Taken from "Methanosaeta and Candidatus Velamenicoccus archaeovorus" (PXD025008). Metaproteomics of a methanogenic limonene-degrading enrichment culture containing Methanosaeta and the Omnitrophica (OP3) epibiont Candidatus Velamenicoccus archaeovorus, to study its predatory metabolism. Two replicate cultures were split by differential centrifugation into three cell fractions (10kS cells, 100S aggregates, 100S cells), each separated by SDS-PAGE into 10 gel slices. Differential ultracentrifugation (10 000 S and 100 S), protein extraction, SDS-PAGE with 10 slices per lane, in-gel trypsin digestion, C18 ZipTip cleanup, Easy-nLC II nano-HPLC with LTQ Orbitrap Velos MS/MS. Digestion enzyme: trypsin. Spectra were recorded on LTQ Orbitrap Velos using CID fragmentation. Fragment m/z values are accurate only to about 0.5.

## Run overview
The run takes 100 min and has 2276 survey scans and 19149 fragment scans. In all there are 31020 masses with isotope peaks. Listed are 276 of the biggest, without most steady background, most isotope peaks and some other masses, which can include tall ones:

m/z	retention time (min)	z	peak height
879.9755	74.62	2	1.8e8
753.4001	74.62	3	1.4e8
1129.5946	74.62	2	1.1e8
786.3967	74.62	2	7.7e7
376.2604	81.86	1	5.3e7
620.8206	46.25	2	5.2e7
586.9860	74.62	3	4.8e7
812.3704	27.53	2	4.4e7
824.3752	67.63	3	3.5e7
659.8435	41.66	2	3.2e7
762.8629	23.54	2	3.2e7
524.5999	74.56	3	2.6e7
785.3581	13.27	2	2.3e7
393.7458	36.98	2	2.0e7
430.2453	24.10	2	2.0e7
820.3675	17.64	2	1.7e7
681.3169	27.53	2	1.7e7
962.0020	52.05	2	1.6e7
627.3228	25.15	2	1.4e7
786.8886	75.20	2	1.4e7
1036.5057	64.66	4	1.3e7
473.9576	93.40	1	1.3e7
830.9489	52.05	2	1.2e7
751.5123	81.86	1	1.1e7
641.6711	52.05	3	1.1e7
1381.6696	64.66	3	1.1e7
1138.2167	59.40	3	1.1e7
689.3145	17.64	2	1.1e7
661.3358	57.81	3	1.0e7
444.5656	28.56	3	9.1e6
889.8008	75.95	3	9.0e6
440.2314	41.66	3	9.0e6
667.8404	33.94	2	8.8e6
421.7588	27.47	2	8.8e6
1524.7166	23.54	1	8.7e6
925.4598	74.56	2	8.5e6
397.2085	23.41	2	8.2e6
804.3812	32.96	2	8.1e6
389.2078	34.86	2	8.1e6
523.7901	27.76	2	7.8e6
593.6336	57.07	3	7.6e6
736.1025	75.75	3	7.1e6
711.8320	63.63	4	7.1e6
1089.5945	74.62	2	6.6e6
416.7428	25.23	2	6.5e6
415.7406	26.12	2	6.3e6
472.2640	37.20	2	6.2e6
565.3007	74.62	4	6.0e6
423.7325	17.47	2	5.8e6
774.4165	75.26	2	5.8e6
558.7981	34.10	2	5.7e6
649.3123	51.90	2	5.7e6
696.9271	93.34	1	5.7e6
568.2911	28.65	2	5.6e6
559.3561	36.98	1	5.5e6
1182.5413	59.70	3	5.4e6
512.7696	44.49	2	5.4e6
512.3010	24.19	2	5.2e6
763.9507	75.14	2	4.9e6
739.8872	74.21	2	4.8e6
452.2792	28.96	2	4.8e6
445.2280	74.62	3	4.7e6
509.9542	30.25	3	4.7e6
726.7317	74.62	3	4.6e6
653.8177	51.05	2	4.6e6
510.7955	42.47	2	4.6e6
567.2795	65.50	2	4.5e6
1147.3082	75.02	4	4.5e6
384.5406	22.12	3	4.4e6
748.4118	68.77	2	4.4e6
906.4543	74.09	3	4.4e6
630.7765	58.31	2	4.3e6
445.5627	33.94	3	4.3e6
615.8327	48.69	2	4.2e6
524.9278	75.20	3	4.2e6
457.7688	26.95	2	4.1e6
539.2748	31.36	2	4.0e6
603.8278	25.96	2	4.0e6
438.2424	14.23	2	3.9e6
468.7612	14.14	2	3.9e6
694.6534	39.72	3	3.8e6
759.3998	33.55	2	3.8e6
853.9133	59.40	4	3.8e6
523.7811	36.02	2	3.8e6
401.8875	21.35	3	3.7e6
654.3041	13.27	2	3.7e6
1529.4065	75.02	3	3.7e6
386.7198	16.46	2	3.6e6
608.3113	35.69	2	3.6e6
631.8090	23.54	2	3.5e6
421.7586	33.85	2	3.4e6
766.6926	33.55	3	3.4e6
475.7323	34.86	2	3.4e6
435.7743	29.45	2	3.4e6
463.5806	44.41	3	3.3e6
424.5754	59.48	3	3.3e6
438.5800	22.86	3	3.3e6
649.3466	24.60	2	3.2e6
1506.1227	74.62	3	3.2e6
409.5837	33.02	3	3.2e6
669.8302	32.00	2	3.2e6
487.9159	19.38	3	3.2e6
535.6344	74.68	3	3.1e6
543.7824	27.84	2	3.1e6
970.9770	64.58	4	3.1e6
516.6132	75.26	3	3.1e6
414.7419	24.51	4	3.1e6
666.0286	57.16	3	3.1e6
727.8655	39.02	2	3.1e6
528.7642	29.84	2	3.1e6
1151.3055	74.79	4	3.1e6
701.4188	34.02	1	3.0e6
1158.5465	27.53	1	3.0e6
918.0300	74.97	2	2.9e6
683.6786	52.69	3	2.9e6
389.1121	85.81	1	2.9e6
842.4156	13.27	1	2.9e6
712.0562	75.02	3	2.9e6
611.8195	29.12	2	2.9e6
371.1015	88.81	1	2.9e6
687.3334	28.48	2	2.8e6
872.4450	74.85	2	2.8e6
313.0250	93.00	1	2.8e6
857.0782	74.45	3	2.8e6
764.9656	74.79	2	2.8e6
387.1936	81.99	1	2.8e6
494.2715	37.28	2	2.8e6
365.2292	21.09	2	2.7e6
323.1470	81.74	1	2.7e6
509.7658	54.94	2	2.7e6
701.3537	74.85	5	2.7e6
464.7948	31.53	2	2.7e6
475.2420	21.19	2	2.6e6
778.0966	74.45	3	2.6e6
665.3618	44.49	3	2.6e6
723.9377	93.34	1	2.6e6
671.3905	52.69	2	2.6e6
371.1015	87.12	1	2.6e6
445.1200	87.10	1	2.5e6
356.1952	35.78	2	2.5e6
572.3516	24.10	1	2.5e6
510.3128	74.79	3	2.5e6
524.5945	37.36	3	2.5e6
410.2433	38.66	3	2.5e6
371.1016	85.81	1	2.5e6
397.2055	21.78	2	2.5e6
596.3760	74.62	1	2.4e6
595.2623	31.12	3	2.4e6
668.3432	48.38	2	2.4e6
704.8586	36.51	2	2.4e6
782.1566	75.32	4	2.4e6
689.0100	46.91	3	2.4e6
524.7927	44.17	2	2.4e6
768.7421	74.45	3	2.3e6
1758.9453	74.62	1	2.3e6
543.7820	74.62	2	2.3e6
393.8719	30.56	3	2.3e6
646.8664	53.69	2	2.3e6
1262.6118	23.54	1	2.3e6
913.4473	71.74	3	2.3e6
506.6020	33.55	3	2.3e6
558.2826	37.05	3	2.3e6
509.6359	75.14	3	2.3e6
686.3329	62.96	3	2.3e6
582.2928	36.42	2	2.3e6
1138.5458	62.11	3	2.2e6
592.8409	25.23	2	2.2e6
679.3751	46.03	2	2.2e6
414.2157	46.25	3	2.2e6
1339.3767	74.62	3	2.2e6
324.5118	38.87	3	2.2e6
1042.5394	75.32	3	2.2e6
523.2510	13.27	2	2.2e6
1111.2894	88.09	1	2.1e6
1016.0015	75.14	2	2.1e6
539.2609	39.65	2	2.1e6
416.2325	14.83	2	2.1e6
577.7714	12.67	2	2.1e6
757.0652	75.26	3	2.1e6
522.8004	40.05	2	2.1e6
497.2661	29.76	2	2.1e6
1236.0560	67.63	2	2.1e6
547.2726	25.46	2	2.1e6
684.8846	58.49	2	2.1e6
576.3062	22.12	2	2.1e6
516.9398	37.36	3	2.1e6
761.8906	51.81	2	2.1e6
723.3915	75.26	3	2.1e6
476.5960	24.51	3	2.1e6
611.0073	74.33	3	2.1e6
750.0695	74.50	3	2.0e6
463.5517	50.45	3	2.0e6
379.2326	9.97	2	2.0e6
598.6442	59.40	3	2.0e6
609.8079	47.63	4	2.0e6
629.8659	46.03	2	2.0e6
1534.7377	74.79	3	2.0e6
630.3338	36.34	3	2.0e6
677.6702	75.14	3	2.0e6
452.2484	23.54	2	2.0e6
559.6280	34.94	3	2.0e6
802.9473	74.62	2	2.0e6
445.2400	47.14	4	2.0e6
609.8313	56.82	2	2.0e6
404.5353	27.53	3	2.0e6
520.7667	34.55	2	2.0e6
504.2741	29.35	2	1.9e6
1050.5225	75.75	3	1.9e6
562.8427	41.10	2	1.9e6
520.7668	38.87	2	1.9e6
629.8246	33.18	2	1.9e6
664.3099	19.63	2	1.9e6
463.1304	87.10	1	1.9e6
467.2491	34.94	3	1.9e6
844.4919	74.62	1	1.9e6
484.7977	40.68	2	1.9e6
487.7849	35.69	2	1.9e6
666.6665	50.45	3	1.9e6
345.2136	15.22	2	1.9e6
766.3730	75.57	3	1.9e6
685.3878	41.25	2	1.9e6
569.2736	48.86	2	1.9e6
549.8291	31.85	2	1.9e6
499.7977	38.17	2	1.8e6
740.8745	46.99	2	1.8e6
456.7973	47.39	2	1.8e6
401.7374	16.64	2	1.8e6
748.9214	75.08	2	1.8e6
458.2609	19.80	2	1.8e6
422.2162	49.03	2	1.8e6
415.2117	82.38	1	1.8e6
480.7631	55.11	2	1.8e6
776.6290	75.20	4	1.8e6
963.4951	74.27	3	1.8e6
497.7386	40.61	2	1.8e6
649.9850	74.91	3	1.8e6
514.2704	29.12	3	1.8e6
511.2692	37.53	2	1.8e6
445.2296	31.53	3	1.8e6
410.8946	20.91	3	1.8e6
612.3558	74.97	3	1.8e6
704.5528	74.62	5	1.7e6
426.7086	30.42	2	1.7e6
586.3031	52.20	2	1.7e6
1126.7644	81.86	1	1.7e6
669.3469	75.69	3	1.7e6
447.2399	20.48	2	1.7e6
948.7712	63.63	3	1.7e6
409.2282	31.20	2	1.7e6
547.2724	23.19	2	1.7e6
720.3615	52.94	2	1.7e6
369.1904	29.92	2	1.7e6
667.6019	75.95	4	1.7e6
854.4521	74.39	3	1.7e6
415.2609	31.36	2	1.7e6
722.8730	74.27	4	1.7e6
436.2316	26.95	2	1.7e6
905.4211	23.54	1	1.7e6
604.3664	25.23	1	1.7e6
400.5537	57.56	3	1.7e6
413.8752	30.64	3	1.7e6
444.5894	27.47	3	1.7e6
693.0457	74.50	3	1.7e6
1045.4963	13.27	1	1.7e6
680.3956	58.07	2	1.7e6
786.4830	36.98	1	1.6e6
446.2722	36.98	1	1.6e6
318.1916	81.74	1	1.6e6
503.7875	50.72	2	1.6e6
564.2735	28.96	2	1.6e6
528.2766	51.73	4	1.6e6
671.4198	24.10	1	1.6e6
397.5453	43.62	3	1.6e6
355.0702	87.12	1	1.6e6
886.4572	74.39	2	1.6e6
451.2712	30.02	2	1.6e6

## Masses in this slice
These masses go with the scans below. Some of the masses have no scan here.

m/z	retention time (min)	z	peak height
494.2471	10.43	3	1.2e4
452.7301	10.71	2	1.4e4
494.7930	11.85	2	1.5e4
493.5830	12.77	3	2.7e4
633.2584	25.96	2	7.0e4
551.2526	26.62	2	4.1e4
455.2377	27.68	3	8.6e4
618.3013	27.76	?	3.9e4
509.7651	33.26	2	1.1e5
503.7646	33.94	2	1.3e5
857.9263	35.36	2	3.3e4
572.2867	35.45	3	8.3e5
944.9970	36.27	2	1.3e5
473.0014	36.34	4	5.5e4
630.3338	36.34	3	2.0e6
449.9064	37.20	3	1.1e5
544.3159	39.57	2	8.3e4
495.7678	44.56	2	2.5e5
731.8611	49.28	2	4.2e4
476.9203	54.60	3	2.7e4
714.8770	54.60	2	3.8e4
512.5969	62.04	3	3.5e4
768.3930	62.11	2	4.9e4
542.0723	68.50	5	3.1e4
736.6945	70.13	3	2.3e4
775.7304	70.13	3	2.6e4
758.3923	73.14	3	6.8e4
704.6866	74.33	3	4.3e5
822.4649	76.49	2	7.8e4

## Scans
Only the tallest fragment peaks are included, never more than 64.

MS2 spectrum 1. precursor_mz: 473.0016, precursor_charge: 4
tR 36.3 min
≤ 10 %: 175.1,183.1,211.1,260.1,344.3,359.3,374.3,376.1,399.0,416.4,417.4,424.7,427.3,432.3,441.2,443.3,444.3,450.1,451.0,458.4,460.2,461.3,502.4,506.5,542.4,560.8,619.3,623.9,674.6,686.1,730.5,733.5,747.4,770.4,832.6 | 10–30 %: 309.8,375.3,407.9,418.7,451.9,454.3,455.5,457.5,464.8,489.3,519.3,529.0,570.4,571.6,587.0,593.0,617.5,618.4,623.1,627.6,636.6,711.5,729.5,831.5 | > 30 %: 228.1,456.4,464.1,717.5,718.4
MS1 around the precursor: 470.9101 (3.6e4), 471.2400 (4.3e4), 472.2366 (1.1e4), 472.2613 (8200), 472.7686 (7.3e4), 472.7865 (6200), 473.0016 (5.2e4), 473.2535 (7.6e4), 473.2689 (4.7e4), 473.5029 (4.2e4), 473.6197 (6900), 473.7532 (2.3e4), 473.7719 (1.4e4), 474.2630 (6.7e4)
Fragment ions: 175.1 [y1+], 432.3 [y3+], 519.3 [y4+], 260.1 [y4++], 618.4 [y5+], 309.8 [y5++], 747.4 [y6+], 529.0 [y9++], 593.0 [y10++], 674.6 [y11++], 441.2 [b5+], 542.4 [b6+], 636.6 [b12++], 686.1 [b13++], 729.5 [b14++], 228.1 [a2+], 619.3 [y5+ iso1]
Sequences that fit:
  RVGGATYQVPIEVSQER: 99%

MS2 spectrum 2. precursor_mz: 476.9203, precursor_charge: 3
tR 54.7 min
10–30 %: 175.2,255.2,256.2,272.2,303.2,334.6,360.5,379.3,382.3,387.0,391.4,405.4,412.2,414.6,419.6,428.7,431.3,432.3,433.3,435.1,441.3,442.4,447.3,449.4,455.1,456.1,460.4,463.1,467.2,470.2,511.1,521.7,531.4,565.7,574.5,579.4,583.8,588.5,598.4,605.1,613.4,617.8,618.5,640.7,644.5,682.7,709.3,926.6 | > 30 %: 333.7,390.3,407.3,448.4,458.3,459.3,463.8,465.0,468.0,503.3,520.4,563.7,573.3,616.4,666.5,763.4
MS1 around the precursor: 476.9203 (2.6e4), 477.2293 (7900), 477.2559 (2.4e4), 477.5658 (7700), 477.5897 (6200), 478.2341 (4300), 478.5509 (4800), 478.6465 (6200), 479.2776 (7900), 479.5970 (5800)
Fragment ions: 175.2 [y1+], 303.2 [y2+], 390.3 [y3+], 666.5 [y5+], 333.7 [y5++], 407.3 [y6++], 616.4 [b6+], 763.4 [b7+], 382.3 [b7++], 520.4 [b9++], 563.7 [b10++], 598.4 [b6-H2O+], 463.8 [y7++ or b8++], 503.3 [y4+ or b5+], 926.6 [y7+ or b8+], 391.4 [y3+ iso1]
Sequences that fit:
  QLSSSLFYLSQR: 99%

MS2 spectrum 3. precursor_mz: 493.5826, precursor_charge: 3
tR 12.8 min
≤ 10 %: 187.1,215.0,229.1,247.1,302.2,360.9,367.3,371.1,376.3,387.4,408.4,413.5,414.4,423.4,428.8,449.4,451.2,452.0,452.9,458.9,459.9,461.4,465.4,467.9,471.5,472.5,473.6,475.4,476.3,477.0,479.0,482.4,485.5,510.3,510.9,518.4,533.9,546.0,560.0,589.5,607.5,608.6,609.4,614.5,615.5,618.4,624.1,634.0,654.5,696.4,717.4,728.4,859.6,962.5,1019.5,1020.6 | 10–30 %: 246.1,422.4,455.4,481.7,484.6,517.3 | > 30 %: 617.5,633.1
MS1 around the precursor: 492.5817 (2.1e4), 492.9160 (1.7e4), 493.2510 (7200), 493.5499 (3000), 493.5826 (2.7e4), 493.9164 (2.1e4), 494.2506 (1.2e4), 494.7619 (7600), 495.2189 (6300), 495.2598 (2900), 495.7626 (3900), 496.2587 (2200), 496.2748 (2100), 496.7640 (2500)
Fragment ions: 246.1 [y2+], 376.3 [y7++], 546.0 [y10++], 589.5 [y11++], 633.1 [y12++], 422.4 [y12+++], 455.4 [y13+++], 215.0 [b2+], 728.4 [b7+], 413.5 [b8++], 1019.5 [b10+], 510.3 [b10++], 560.0 [b11++], 617.5 [b12++], 608.6 [b12-H2O++], 187.1 [a2+], 481.7 [y9++ or b9++], 517.3 [y5+ or b5+], 1020.6 [b10+ iso1]
Sequences that fit:
  DVSSKPNPHGVDAR: 99%

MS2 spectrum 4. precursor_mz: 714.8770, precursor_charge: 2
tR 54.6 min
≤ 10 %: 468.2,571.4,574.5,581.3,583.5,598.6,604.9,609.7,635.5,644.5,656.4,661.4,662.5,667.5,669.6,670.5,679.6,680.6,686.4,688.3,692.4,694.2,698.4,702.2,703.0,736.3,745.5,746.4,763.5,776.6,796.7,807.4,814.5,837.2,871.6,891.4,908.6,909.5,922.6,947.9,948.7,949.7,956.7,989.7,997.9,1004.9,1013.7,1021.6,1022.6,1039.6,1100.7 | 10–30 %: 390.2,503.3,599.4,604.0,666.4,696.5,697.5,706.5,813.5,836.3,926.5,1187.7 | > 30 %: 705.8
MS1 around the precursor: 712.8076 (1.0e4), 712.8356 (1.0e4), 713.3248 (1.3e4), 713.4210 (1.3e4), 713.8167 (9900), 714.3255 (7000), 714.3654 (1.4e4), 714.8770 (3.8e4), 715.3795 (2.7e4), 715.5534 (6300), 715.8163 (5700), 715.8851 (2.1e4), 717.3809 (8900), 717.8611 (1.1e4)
Same neutral mass as scan 2, at another charge and at about the same time. Recurring here: that scan's b7+, y3+ and y5+.
Fragment ions: 390.2 [y3+], 666.4 [y5+], 813.5 [y6+], 1100.7 [y9+], 1187.7 [y10+], 763.5 [b7+], 1039.6 [b9+], 599.4 [b6-NH3+], 745.5 [b7-H2O+], 746.4 [b7-NH3+], 1021.6 [b9-H2O+], 1022.6 [b9-NH3+], 503.3 [y4+ or b5+], 926.5 [b8+ or y7+], 705.8 [precursor-H2O++], 667.5 [y5+ iso1], 814.5 [y6+ iso1]
Sequences that fit:
  QLSSSLFYLSQR: 99%

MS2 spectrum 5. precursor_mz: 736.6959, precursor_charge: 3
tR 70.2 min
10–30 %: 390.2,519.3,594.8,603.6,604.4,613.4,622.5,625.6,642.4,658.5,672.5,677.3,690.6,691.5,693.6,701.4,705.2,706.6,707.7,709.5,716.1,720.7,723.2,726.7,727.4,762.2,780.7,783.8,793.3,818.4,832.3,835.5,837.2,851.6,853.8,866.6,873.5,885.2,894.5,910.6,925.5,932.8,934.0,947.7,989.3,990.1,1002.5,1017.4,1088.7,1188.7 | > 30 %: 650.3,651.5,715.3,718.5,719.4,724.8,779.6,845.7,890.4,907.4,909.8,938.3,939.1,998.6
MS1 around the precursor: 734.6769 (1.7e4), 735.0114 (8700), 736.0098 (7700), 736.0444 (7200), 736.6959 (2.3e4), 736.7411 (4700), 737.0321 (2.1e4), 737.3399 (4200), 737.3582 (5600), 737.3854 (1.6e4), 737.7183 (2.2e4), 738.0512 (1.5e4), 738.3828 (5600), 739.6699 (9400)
Fragment ions: 390.2 [y3+], 519.3 [y4+], 650.3 [y5+], 907.4 [y7+], 934.0 [y14++], 998.6 [y15++], 873.5 [b7+], 1002.5 [b8+], 1188.7 [b9+], 651.5 [b10++], 715.3 [b11++], 845.7 [b13++], 909.8 [b14++], 706.6 [b11-H2O++], 594.8 [b9++ or y9-H2O++], 779.6 [y6+ or b12++]
Sequences that fit:
  VLEIDRFEWLQEMESQR: 99%

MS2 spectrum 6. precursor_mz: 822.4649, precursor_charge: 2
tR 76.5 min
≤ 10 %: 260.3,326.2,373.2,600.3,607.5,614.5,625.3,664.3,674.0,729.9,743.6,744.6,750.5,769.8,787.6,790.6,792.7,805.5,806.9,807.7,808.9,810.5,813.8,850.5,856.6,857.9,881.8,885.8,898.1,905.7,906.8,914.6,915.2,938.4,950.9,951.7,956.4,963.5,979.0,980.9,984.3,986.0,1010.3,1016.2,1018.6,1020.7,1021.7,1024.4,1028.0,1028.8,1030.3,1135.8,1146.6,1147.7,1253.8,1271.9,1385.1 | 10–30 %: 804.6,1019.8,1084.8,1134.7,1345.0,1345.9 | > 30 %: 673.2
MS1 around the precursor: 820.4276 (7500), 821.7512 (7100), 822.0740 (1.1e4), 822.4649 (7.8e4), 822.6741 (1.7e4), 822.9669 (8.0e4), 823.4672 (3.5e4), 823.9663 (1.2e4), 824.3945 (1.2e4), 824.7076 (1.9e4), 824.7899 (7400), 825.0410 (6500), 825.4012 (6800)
Fragment ions: 260.3 [y2+], 373.2 [y3+], 614.5 [y5+], 743.6 [y6+], 856.6 [y7+], 1019.8 [y8+], 1134.7 [y9+], 1345.0 [y11+], 673.2 [y11++], 625.3 [b6+], 607.5 [b6-H2O+], 1020.7 [y8+ iso1], 1135.8 [y9+ iso1], 1345.9 [y11+ iso1]
Sequences that fit:
  EGLPLDYLEQLLLK: 99%

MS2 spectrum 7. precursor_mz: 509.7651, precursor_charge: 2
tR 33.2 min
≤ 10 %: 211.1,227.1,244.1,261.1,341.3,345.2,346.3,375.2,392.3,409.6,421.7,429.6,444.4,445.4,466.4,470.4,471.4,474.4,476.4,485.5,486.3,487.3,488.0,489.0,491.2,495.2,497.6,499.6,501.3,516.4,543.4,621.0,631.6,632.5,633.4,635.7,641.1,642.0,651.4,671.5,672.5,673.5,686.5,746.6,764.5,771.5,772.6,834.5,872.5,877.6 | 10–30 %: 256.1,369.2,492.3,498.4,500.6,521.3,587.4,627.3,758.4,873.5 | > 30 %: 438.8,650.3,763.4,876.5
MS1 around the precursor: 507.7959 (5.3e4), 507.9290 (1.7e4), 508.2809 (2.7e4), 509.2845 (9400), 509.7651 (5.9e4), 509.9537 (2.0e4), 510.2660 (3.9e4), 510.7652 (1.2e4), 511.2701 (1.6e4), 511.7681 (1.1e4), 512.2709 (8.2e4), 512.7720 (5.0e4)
Fragment ions: 392.3 [y3+], 521.3 [y4+], 650.3 [y5+], 763.4 [y6+], 876.5 [y7+], 438.8 [y7++], 256.1 [b3+], 369.2 [b4+], 498.4 [b5+], 627.3 [b6+], 758.4 [b7+], 872.5 [b8+], 375.2 [y3-NH3+], 341.3 [a4+], 470.4 [a5+], 500.6 [precursor-H2O++], 651.4 [y5+ iso1], 764.5 [y6+ iso1], 877.6 [y7+ iso1]
Sequences that fit:
  AAILEEMNK: 99%

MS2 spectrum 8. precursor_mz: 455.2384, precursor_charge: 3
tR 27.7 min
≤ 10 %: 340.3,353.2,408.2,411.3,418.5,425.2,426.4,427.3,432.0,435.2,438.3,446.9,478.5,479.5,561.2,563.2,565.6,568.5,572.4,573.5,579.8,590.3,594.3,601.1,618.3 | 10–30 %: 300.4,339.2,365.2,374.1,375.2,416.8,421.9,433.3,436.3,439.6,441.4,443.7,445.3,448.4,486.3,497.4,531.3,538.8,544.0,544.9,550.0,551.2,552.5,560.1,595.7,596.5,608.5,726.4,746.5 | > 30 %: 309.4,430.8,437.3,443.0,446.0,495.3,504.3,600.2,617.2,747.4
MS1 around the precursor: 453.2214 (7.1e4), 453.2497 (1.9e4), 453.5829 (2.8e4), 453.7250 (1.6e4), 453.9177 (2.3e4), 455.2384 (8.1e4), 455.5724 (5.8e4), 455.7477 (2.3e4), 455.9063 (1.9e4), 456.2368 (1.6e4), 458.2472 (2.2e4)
Fragment ions: 375.2 [y3+], 504.3 [y4+], 617.2 [y5+], 309.4 [y5++], 746.5 [y6+], 531.3 [b4+], 747.4 [b6+], 430.8 [b7++], 495.3 [b8++], 538.8 [b9++], 408.2 [y7-H2O++], 374.1 [b6++ or y6++]
Sequences that fit:
  RQM[Oxidation]VSELESLR: 99%

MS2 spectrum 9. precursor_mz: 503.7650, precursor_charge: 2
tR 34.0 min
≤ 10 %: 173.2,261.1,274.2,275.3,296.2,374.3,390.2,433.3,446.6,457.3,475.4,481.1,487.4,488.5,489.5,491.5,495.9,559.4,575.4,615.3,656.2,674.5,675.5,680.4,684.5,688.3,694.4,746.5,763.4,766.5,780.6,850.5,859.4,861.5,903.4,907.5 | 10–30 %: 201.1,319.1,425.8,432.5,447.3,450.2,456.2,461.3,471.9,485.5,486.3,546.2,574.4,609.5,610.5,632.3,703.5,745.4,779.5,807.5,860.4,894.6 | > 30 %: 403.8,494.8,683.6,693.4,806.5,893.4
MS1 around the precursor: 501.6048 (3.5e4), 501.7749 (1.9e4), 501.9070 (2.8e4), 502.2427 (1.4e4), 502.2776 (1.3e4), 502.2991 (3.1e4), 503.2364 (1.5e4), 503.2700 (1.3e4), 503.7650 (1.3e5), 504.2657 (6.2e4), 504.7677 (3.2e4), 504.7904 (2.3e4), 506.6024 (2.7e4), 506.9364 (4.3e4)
Fragment ions: 319.1 [y3+], 546.2 [y5+], 693.4 [y6+], 806.5 [y7+], 403.8 [y7++], 893.4 [y8+], 447.3 [y8++], 201.1 [b2+], 461.3 [b4+], 688.3 [b6+], 745.4 [b7+], 860.4 [b8+], 296.2 [b3-H2O+], 173.2 [a2+], 494.8 [precursor-H2O++], 694.4 [y6+ iso1], 746.5 [b7+ iso1], 807.5 [y7+ iso1], 861.5 [b8+ iso1], 894.6 [y8+ iso1]
Sequences that fit:
  ISLM[Oxidation]NIGDK: 99%

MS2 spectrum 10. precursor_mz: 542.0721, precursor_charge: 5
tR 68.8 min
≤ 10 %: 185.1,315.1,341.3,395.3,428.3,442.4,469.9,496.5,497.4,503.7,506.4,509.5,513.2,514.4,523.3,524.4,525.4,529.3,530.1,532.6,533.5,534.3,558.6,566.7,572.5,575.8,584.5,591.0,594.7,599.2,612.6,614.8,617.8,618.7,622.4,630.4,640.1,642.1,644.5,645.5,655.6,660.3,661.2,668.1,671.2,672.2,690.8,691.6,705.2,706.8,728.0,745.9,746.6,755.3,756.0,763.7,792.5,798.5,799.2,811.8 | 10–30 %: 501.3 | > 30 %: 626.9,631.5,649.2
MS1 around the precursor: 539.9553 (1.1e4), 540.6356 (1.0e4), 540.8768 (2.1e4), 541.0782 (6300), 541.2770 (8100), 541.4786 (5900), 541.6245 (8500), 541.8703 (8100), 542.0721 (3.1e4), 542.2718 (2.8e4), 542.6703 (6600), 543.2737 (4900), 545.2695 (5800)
Fragment ions: 798.5 [y20+++], 705.2 [b6+], 501.3 [y4-NH3+], 626.9 [b17-H2O+++], 755.3 [y13++ or y19+++]
Sequences that fit:
  LAEEFDLHKIEAELEGAEYNKEK at M+1: 99%

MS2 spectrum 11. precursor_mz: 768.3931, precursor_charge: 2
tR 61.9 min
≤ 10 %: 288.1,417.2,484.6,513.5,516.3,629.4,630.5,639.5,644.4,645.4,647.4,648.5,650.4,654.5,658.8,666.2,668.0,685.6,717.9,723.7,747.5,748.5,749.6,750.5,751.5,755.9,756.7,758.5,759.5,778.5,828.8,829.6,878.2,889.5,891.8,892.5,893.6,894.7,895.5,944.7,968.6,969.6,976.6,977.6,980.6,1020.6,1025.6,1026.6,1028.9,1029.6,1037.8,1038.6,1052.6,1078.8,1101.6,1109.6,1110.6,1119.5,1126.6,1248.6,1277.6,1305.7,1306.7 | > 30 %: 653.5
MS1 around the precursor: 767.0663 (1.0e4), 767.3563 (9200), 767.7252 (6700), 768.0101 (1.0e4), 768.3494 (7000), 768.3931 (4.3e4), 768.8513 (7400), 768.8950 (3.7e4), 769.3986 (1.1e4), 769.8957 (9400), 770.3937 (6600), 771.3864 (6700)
Fragment ions: 417.2 [y3+], 516.3 [y4+], 758.5 [y6+], 1052.6 [y8+], 1109.6 [y9+], 1305.7 [y11+], 653.5 [y11++], 647.4 [b6+], 1020.6 [b9+], 1119.5 [b10+], 750.5 [a7+], 648.5 [b6+ iso1], 1110.6 [y9+ iso1], 1306.7 [y11+ iso1]
Sequences that fit:
  TEPVGYMELVEIR: 99%

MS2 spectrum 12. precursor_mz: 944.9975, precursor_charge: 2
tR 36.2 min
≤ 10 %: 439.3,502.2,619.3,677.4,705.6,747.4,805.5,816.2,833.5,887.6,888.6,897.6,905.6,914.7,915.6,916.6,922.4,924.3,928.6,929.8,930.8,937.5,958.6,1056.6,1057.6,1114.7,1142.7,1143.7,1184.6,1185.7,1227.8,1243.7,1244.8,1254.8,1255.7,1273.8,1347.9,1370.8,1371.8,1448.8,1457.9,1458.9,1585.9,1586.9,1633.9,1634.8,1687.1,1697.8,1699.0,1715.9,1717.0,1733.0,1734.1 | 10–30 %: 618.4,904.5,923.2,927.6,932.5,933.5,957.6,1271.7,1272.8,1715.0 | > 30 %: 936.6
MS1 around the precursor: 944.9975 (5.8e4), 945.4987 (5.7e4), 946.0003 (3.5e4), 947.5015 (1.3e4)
Fragment ions: 618.4 [y5+], 747.4 [y6+], 957.6 [y8+], 1056.6 [y9+], 1184.6 [y10+], 1347.9 [y11+], 1448.8 [y12+], 1633.9 [y15+], 1733.0 [y16+], 833.5 [b8+], 932.5 [b9+], 1142.7 [b11+], 1271.7 [b12+], 1370.8 [b13+], 1457.9 [b14+], 1585.9 [b15+], 1715.0 [b16+], 502.2 [y4-NH3+], 915.6 [b9-NH3+], 1254.8 [b12-NH3+], 1697.8 [b16-NH3+], 677.4 [a7+], 805.5 [a8+], 904.5 [a9+], 1114.7 [a11+], 1243.7 [a12+], 619.3 [y5+ iso1], 916.6 [b9-NH3+ iso1], 933.5 [b9+ iso1], 958.6 [y8+ iso1], 1057.6 [y9+ iso1], 1143.7 [b11+ iso1], 1185.7 [y10+ iso1], 1255.7 [b12-NH3+ iso1], 1272.8 [b12+ iso1], 1371.8 [b13+ iso1], 1458.9 [b14+ iso1], 1586.9 [b15+ iso1], 1634.8 [y15+ iso1], 1699.0 [b16-NH3+ iso1], 1734.1 [y16+ iso1]
Sequences that fit:
  RVGGATYQVPIEVSQER: 99%

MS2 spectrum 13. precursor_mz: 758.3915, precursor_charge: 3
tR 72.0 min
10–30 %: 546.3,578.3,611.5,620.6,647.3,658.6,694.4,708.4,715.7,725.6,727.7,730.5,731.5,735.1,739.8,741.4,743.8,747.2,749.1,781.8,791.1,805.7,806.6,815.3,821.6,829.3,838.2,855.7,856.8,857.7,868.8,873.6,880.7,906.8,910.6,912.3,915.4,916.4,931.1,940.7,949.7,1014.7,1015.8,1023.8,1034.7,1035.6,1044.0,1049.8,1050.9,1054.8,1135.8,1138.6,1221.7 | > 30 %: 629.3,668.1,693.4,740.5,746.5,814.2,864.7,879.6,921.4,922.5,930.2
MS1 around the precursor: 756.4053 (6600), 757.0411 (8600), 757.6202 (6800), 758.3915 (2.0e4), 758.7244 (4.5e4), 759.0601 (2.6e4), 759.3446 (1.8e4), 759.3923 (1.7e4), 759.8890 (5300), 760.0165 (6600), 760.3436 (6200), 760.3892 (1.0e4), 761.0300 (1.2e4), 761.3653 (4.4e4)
Fragment ions: 578.3 [y5+], 693.4 [y6+], 806.6 [y7+], 921.4 [y8+], 1034.7 [y9+], 814.2 [y15++], 864.7 [y16++], 930.2 [y17++], 1044.0 [y19++], 546.3 [b5+], 647.3 [b6+], 1138.6 [b11+], 620.6 [b12++], 791.1 [b15++], 949.7 [b18++], 629.3 [b6-H2O+], 668.1 [b13-H2O++], 694.4 [y6+ iso1], 922.5 [y8+ iso1], 1035.6 [y9+ iso1]
Sequences that fit:
  VSDIMTPAPLITIDLDDSTQK: 99%

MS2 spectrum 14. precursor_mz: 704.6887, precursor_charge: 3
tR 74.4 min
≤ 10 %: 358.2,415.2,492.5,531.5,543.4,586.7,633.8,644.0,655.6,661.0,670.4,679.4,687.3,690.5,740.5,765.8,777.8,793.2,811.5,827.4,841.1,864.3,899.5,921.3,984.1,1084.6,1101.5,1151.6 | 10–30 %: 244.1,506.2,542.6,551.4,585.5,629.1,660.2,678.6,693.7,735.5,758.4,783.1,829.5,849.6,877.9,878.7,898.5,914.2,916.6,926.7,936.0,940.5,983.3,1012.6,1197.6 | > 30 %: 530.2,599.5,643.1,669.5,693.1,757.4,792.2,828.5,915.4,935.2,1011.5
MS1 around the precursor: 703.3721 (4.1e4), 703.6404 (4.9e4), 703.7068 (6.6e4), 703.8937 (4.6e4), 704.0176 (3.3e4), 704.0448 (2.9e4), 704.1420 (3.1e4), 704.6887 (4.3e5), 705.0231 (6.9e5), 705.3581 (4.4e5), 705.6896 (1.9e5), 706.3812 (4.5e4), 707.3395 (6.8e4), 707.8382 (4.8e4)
Fragment ions: 244.1 [y2+], 358.2 [y3+], 415.2 [y4+], 530.2 [y5+], 757.4 [y7+], 828.5 [y8+], 915.4 [y9+], 1101.5 [y10+], 551.4 [y10++], 660.2 [y12++], 679.4 [b6+], 940.5 [b9+], 1011.5 [b10+], 506.2 [b10++], 1197.6 [b11+], 599.5 [b11++], 643.1 [b12++], 678.6 [b13++], 735.5 [b14++], 792.2 [b15++], 849.6 [b16++], 877.9 [b17++], 935.2 [b18++], 633.8 [b12-H2O++], 669.5 [b13-H2O++], 783.1 [b15-H2O++], 758.4 [y7+ iso1], 829.5 [y8+ iso1], 916.6 [y9+ iso1], 1012.6 [b10+ iso1]
Sequences that fit:
  DLSHIIGGFAWSANLDGNPK: 99%

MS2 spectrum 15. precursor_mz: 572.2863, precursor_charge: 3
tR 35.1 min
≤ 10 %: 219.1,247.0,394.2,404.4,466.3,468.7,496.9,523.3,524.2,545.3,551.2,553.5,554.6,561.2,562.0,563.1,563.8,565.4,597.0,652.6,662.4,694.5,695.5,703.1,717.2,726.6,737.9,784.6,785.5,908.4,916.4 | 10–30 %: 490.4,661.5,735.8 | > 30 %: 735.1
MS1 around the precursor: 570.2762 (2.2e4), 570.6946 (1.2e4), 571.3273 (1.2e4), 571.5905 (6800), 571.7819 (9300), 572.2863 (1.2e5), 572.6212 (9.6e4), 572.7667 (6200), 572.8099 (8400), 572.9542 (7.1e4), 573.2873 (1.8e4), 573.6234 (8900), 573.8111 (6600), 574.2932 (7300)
Fragment ions: 694.5 [y5+], 496.9 [y9++], 561.2 [y10++], 597.0 [y11++], 661.5 [y12++], 735.1 [y13++], 490.4 [y13+++], 784.6 [y14++], 247.0 [b2+], 394.2 [b3+], 908.4 [b9+], 652.6 [y12-H2O++], 219.1 [a2+], 523.3 [b4+ or y14+++], 695.5 [y5+ iso1]
Sequences that fit:
  FVM[Oxidation]EAEGGAIEVYRK: 99%

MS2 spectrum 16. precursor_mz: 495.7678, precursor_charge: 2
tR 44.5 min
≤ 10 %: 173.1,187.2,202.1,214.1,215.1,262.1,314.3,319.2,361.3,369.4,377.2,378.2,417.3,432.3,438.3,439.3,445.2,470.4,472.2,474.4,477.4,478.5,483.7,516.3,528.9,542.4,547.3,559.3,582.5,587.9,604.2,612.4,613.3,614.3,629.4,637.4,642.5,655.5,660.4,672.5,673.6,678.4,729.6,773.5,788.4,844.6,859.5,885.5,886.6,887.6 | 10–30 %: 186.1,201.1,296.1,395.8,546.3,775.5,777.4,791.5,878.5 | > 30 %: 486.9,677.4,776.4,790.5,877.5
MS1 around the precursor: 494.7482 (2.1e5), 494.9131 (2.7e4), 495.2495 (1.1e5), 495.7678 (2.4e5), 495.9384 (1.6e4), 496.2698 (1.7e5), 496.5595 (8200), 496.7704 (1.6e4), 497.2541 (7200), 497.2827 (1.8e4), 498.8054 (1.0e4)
Compared with scan 9, the neutral mass is about 15.99 Da lighter. Recurring here: scan 9's b2+, y3+ and y5+. Moved by the same mass: scan 9's b4+ to 445.2, b6+ to 672.5, b8+ to 844.6, y6+ to 677.4, y7+ to 790.5.
Fragment ions: 262.1 [y2+], 319.2 [y3+], 432.3 [y4+], 546.3 [y5+], 677.4 [y6+], 790.5 [y7+], 395.8 [y7++], 877.5 [y8+], 439.3 [y8++], 201.1 [b2+], 314.3 [b3+], 445.2 [b4+], 559.3 [b5+], 672.5 [b6+], 844.6 [b8+], 660.4 [y6-NH3+], 859.5 [y8-H2O+], 296.1 [b3-H2O+], 655.5 [b6-NH3+], 417.3 [a4+], 486.9 [precursor-H2O++], 547.3 [y5+ iso1], 673.6 [b6+ iso1], 678.4 [y6+ iso1], 791.5 [y7+ iso1], 878.5 [y8+ iso1]
Sequences that fit:
  ISLMNIGDK: 99%

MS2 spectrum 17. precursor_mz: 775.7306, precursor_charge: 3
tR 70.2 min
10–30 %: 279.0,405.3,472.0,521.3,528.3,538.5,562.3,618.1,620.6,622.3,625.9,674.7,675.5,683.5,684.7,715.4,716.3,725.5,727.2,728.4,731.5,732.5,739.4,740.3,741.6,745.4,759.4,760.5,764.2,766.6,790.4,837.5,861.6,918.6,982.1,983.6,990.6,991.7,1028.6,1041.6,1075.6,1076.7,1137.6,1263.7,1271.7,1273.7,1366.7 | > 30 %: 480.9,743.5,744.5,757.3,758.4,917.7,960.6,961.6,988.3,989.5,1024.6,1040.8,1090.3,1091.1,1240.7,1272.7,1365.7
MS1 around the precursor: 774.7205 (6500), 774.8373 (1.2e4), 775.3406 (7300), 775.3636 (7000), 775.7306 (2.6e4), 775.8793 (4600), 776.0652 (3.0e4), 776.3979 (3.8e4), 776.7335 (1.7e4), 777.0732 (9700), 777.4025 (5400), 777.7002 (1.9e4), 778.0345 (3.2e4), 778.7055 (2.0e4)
Fragment ions: 960.6 [y9+], 480.9 [y9++], 1075.6 [y10+], 538.5 [y10++], 744.5 [b7+], 1137.6 [b10+], 625.9 [b11++], 1365.7 [b12+], 683.5 [b12++], 917.7 [b17++], 1040.8 [b19++], 1090.3 [b20++], 982.1 [b18-H2O++], 745.4 [b7+ iso1], 961.6 [y9+ iso1], 1076.7 [y10+ iso1], 1366.7 [b12+ iso1]
Sequences that fit:
  IMSANNLTYELDPGSNIFVVK: 90%

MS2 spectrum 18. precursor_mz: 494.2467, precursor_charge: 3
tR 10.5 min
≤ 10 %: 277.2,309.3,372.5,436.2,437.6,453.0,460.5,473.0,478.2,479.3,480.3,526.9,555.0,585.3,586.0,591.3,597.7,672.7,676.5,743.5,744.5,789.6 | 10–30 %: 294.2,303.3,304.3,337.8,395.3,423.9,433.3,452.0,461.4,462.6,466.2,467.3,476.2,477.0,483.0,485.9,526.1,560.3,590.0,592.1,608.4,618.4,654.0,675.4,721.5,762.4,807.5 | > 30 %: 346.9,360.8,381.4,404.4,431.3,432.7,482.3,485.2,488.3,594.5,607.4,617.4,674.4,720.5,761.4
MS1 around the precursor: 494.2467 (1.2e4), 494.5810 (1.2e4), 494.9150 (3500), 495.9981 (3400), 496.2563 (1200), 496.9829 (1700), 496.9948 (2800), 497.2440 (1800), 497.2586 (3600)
Fragment ions: 303.3 [y2+], 431.3 [y3+], 560.3 [y4+], 617.4 [y5+], 309.3 [y5++], 674.4 [y6+], 337.8 [y6++], 761.4 [y7+], 381.4 [y7++], 594.5 [y11++], 672.7 [y12++], 294.2 [b2+], 607.4 [b5+], 304.3 [b5++], 720.5 [b6+], 360.8 [b6++], 807.5 [b7+], 404.4 [b7++], 432.7 [b8++], 461.4 [b9++], 526.1 [b10++], 590.0 [b11++], 654.0 [b12++], 743.5 [y7-H2O+], 744.5 [y7-NH3+], 277.2 [b2-NH3+], 488.3 [precursor-H2O+++], 608.4 [b5+ iso1], 618.4 [y5+ iso1], 675.4 [y6+ iso1], 721.5 [b6+ iso1], 762.4 [y7+ iso1]
Sequences that fit:
  HRPSELSGGEQQR: 99%

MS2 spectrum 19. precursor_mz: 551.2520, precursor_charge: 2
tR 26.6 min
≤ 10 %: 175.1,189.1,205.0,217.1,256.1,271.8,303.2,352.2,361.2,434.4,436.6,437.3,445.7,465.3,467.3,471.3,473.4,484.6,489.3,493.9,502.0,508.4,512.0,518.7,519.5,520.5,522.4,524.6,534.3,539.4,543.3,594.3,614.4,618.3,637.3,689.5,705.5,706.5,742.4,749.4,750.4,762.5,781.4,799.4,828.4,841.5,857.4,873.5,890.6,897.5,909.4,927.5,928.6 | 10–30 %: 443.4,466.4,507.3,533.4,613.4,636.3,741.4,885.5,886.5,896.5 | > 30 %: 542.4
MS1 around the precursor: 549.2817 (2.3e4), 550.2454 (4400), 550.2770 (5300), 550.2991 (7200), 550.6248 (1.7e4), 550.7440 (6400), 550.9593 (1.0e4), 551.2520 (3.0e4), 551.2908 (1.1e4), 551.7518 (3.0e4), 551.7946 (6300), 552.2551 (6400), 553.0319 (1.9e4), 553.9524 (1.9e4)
Fragment ions: 175.1 [y1+], 303.2 [y2+], 466.4 [y3+], 613.4 [y4+], 741.4 [y5+], 828.4 [y6+], 885.5 [y7+], 443.4 [y7++], 217.1 [b2+], 361.2 [b4+], 489.3 [b5+], 636.3 [b6+], 799.4 [b7+], 927.5 [b8+], 256.1 [b3-H2O+], 471.3 [b5-H2O+], 618.3 [b6-H2O+], 781.4 [b7-H2O+], 909.4 [b8-H2O+], 189.1 [a2+], 542.4 [precursor-H2O++], 467.3 [y3+ iso1], 614.4 [y4+ iso1], 637.3 [b6+ iso1], 742.4 [y5+ iso1], 886.5 [y7+ iso1], 928.6 [b8+ iso1]
Sequences that fit:
  DTGSQFYQR: 99%

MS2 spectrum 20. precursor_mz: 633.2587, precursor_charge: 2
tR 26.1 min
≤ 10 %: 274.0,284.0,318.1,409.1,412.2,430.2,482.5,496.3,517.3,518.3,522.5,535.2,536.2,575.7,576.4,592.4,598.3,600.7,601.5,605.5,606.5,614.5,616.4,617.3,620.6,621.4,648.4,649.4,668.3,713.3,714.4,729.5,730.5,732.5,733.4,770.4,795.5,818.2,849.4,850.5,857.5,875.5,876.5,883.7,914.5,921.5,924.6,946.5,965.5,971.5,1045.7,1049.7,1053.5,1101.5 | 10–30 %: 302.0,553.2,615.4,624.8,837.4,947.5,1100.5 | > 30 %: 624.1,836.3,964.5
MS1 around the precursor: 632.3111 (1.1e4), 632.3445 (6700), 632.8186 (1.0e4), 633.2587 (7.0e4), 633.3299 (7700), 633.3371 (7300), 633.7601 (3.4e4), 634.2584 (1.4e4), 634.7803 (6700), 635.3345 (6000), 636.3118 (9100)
Fragment ions: 409.1 [y4+], 496.3 [y5+], 553.2 [y6+], 668.3 [y7+], 836.3 [y9+], 964.5 [y10+], 302.0 [b2+], 430.2 [b3+], 598.3 [b5+], 713.3 [b6+], 770.4 [b7+], 857.5 [b8+], 914.5 [b9+], 971.5 [b10+], 1100.5 [b11+], 535.2 [y6-H2O+], 946.5 [y10-H2O+], 412.2 [b3-H2O+], 624.1 [precursor-H2O++], 536.2 [y6-H2O+ iso1], 714.4 [b6+ iso1], 837.4 [y9+ iso1], 965.5 [y10+ iso1], 1101.5 [b11+ iso1]
Sequences that fit:
  DWKPAN[Deamidated]GSGGEM[Oxidation]: 99%

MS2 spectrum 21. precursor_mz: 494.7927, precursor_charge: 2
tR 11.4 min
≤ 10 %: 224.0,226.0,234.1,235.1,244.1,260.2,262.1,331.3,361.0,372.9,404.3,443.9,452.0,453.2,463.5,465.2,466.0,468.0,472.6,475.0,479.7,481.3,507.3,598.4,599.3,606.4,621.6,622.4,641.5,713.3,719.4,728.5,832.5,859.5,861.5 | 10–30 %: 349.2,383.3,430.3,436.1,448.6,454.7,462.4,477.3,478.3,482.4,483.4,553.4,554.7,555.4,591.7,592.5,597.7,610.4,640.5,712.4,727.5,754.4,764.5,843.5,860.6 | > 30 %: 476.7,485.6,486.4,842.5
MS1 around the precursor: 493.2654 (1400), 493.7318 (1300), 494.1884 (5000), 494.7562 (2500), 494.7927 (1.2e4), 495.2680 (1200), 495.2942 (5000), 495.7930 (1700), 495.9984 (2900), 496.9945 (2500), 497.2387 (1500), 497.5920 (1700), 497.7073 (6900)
Fragment ions: 262.1 [y2+], 349.2 [y3+], 507.3 [y5+], 606.4 [y6+], 719.4 [y7+], 832.5 [y8+], 383.3 [b3+], 482.4 [b4+], 553.4 [b5+], 640.5 [b6+], 727.5 [b7+], 842.5 [b8+], 485.6 [precursor-H2O++], 483.4 [b4+ iso1], 641.5 [b6+ iso1], 728.5 [b7+ iso1], 843.5 [b8+ iso1]
Sequences that fit:
  RIIVASSDK: 99%

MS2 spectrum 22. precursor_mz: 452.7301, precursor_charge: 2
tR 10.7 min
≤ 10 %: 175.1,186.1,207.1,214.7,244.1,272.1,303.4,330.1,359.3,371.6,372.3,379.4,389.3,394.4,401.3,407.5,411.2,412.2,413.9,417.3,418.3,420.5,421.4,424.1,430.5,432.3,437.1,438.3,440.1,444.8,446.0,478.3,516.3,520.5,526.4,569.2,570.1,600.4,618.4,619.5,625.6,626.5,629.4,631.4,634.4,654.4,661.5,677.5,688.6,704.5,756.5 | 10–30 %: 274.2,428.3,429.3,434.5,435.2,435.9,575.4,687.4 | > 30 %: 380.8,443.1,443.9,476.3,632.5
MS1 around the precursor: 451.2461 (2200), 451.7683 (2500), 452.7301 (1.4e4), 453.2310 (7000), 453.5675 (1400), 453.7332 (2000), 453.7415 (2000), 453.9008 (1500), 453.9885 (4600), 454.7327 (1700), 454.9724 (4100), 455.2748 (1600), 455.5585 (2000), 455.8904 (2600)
Fragment ions: 274.2 [y2+], 389.3 [y3+], 476.3 [y4+], 575.4 [y5+], 632.5 [y6+], 380.8 [y7++], 330.1 [b4+], 429.3 [b5+], 516.3 [b6+], 631.4 [b7+], 411.2 [b5-H2O+], 443.9 [precursor-H2O++]
Sequences that fit:
  GSQGVSDVR: 90%

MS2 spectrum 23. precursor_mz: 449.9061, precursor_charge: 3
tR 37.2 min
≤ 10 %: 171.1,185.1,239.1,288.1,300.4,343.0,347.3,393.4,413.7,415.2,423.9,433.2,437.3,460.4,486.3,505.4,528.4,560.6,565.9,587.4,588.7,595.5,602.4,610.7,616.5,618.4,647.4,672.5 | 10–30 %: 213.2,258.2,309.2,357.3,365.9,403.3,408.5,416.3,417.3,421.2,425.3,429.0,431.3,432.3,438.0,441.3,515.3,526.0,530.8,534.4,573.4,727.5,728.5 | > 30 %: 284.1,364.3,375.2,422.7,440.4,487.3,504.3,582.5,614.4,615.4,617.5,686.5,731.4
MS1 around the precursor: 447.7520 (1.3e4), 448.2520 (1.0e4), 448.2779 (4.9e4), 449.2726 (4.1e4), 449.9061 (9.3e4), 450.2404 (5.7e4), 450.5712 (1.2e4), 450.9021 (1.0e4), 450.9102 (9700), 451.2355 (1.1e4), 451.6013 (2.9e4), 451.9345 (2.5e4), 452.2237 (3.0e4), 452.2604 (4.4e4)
Against scan 8, this peptide measures about 16.00 Da lighter. Shared peaks include scan 8's y3+, y4+, y5+ and y5++. Moved by the same mass, divided by the ion's charge: that scan's b4+ to 515.3, b6+ to 731.4, b7++ to 422.7, b8++ to 487.3, b9++ to 530.8.
Fragment ions: 288.1 [y2+], 375.2 [y3+], 504.3 [y4+], 617.5 [y5+], 309.2 [y5++], 417.3 [y7++], 416.3 [b3+], 515.3 [b4+], 258.2 [b4++], 602.4 [b5+], 731.4 [b6+], 422.7 [b7++], 487.3 [b8++], 530.8 [b9++], 300.4 [y5-H2O++], 357.3 [y3-H2O+ or b6-H2O++], 505.4 [y4+ iso1], 618.4 [y5+ iso1]
Sequences that fit:
  RQMVSELESLR: 99%

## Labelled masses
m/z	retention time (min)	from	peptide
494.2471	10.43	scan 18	HRPSELSGGEQQR
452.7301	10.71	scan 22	GSQGVSDVR
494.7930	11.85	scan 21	RIIVASSDK
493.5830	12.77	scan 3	DVSSKPNPHGVDAR
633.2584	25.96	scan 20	DWKPAN[Deamidated]GSGGEM[Oxidation]
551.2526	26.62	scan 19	DTGSQFYQR
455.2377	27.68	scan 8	RQM[Oxidation]VSELESLR
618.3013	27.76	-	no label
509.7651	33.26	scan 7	AAILEEMNK
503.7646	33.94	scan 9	ISLM[Oxidation]NIGDK
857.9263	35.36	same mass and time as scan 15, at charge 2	FVM[Oxidation]EAEGGAIEVYRK
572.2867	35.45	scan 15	FVM[Oxidation]EAEGGAIEVYRK
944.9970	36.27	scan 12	RVGGATYQVPIEVSQER
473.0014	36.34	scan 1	RVGGATYQVPIEVSQER
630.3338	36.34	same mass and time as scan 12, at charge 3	RVGGATYQVPIEVSQER
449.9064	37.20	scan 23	RQMVSELESLR
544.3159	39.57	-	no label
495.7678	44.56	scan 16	ISLMNIGDK
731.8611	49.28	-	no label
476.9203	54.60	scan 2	QLSSSLFYLSQR
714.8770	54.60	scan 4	QLSSSLFYLSQR
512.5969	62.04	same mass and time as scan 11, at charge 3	TEPVGYMELVEIR
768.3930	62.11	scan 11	TEPVGYMELVEIR
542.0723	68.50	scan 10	LAEEFDLHKIEAELEGAEYNKEK at M+1
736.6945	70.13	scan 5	VLEIDRFEWLQEMESQR
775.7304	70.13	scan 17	IMSANNLTYELDPGSNIFVVK
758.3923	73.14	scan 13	VSDIMTPAPLITIDLDDSTQK
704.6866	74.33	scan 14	DLSHIIGGFAWSANLDGNPK
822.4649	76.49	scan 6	EGLPLDYLEQLLLK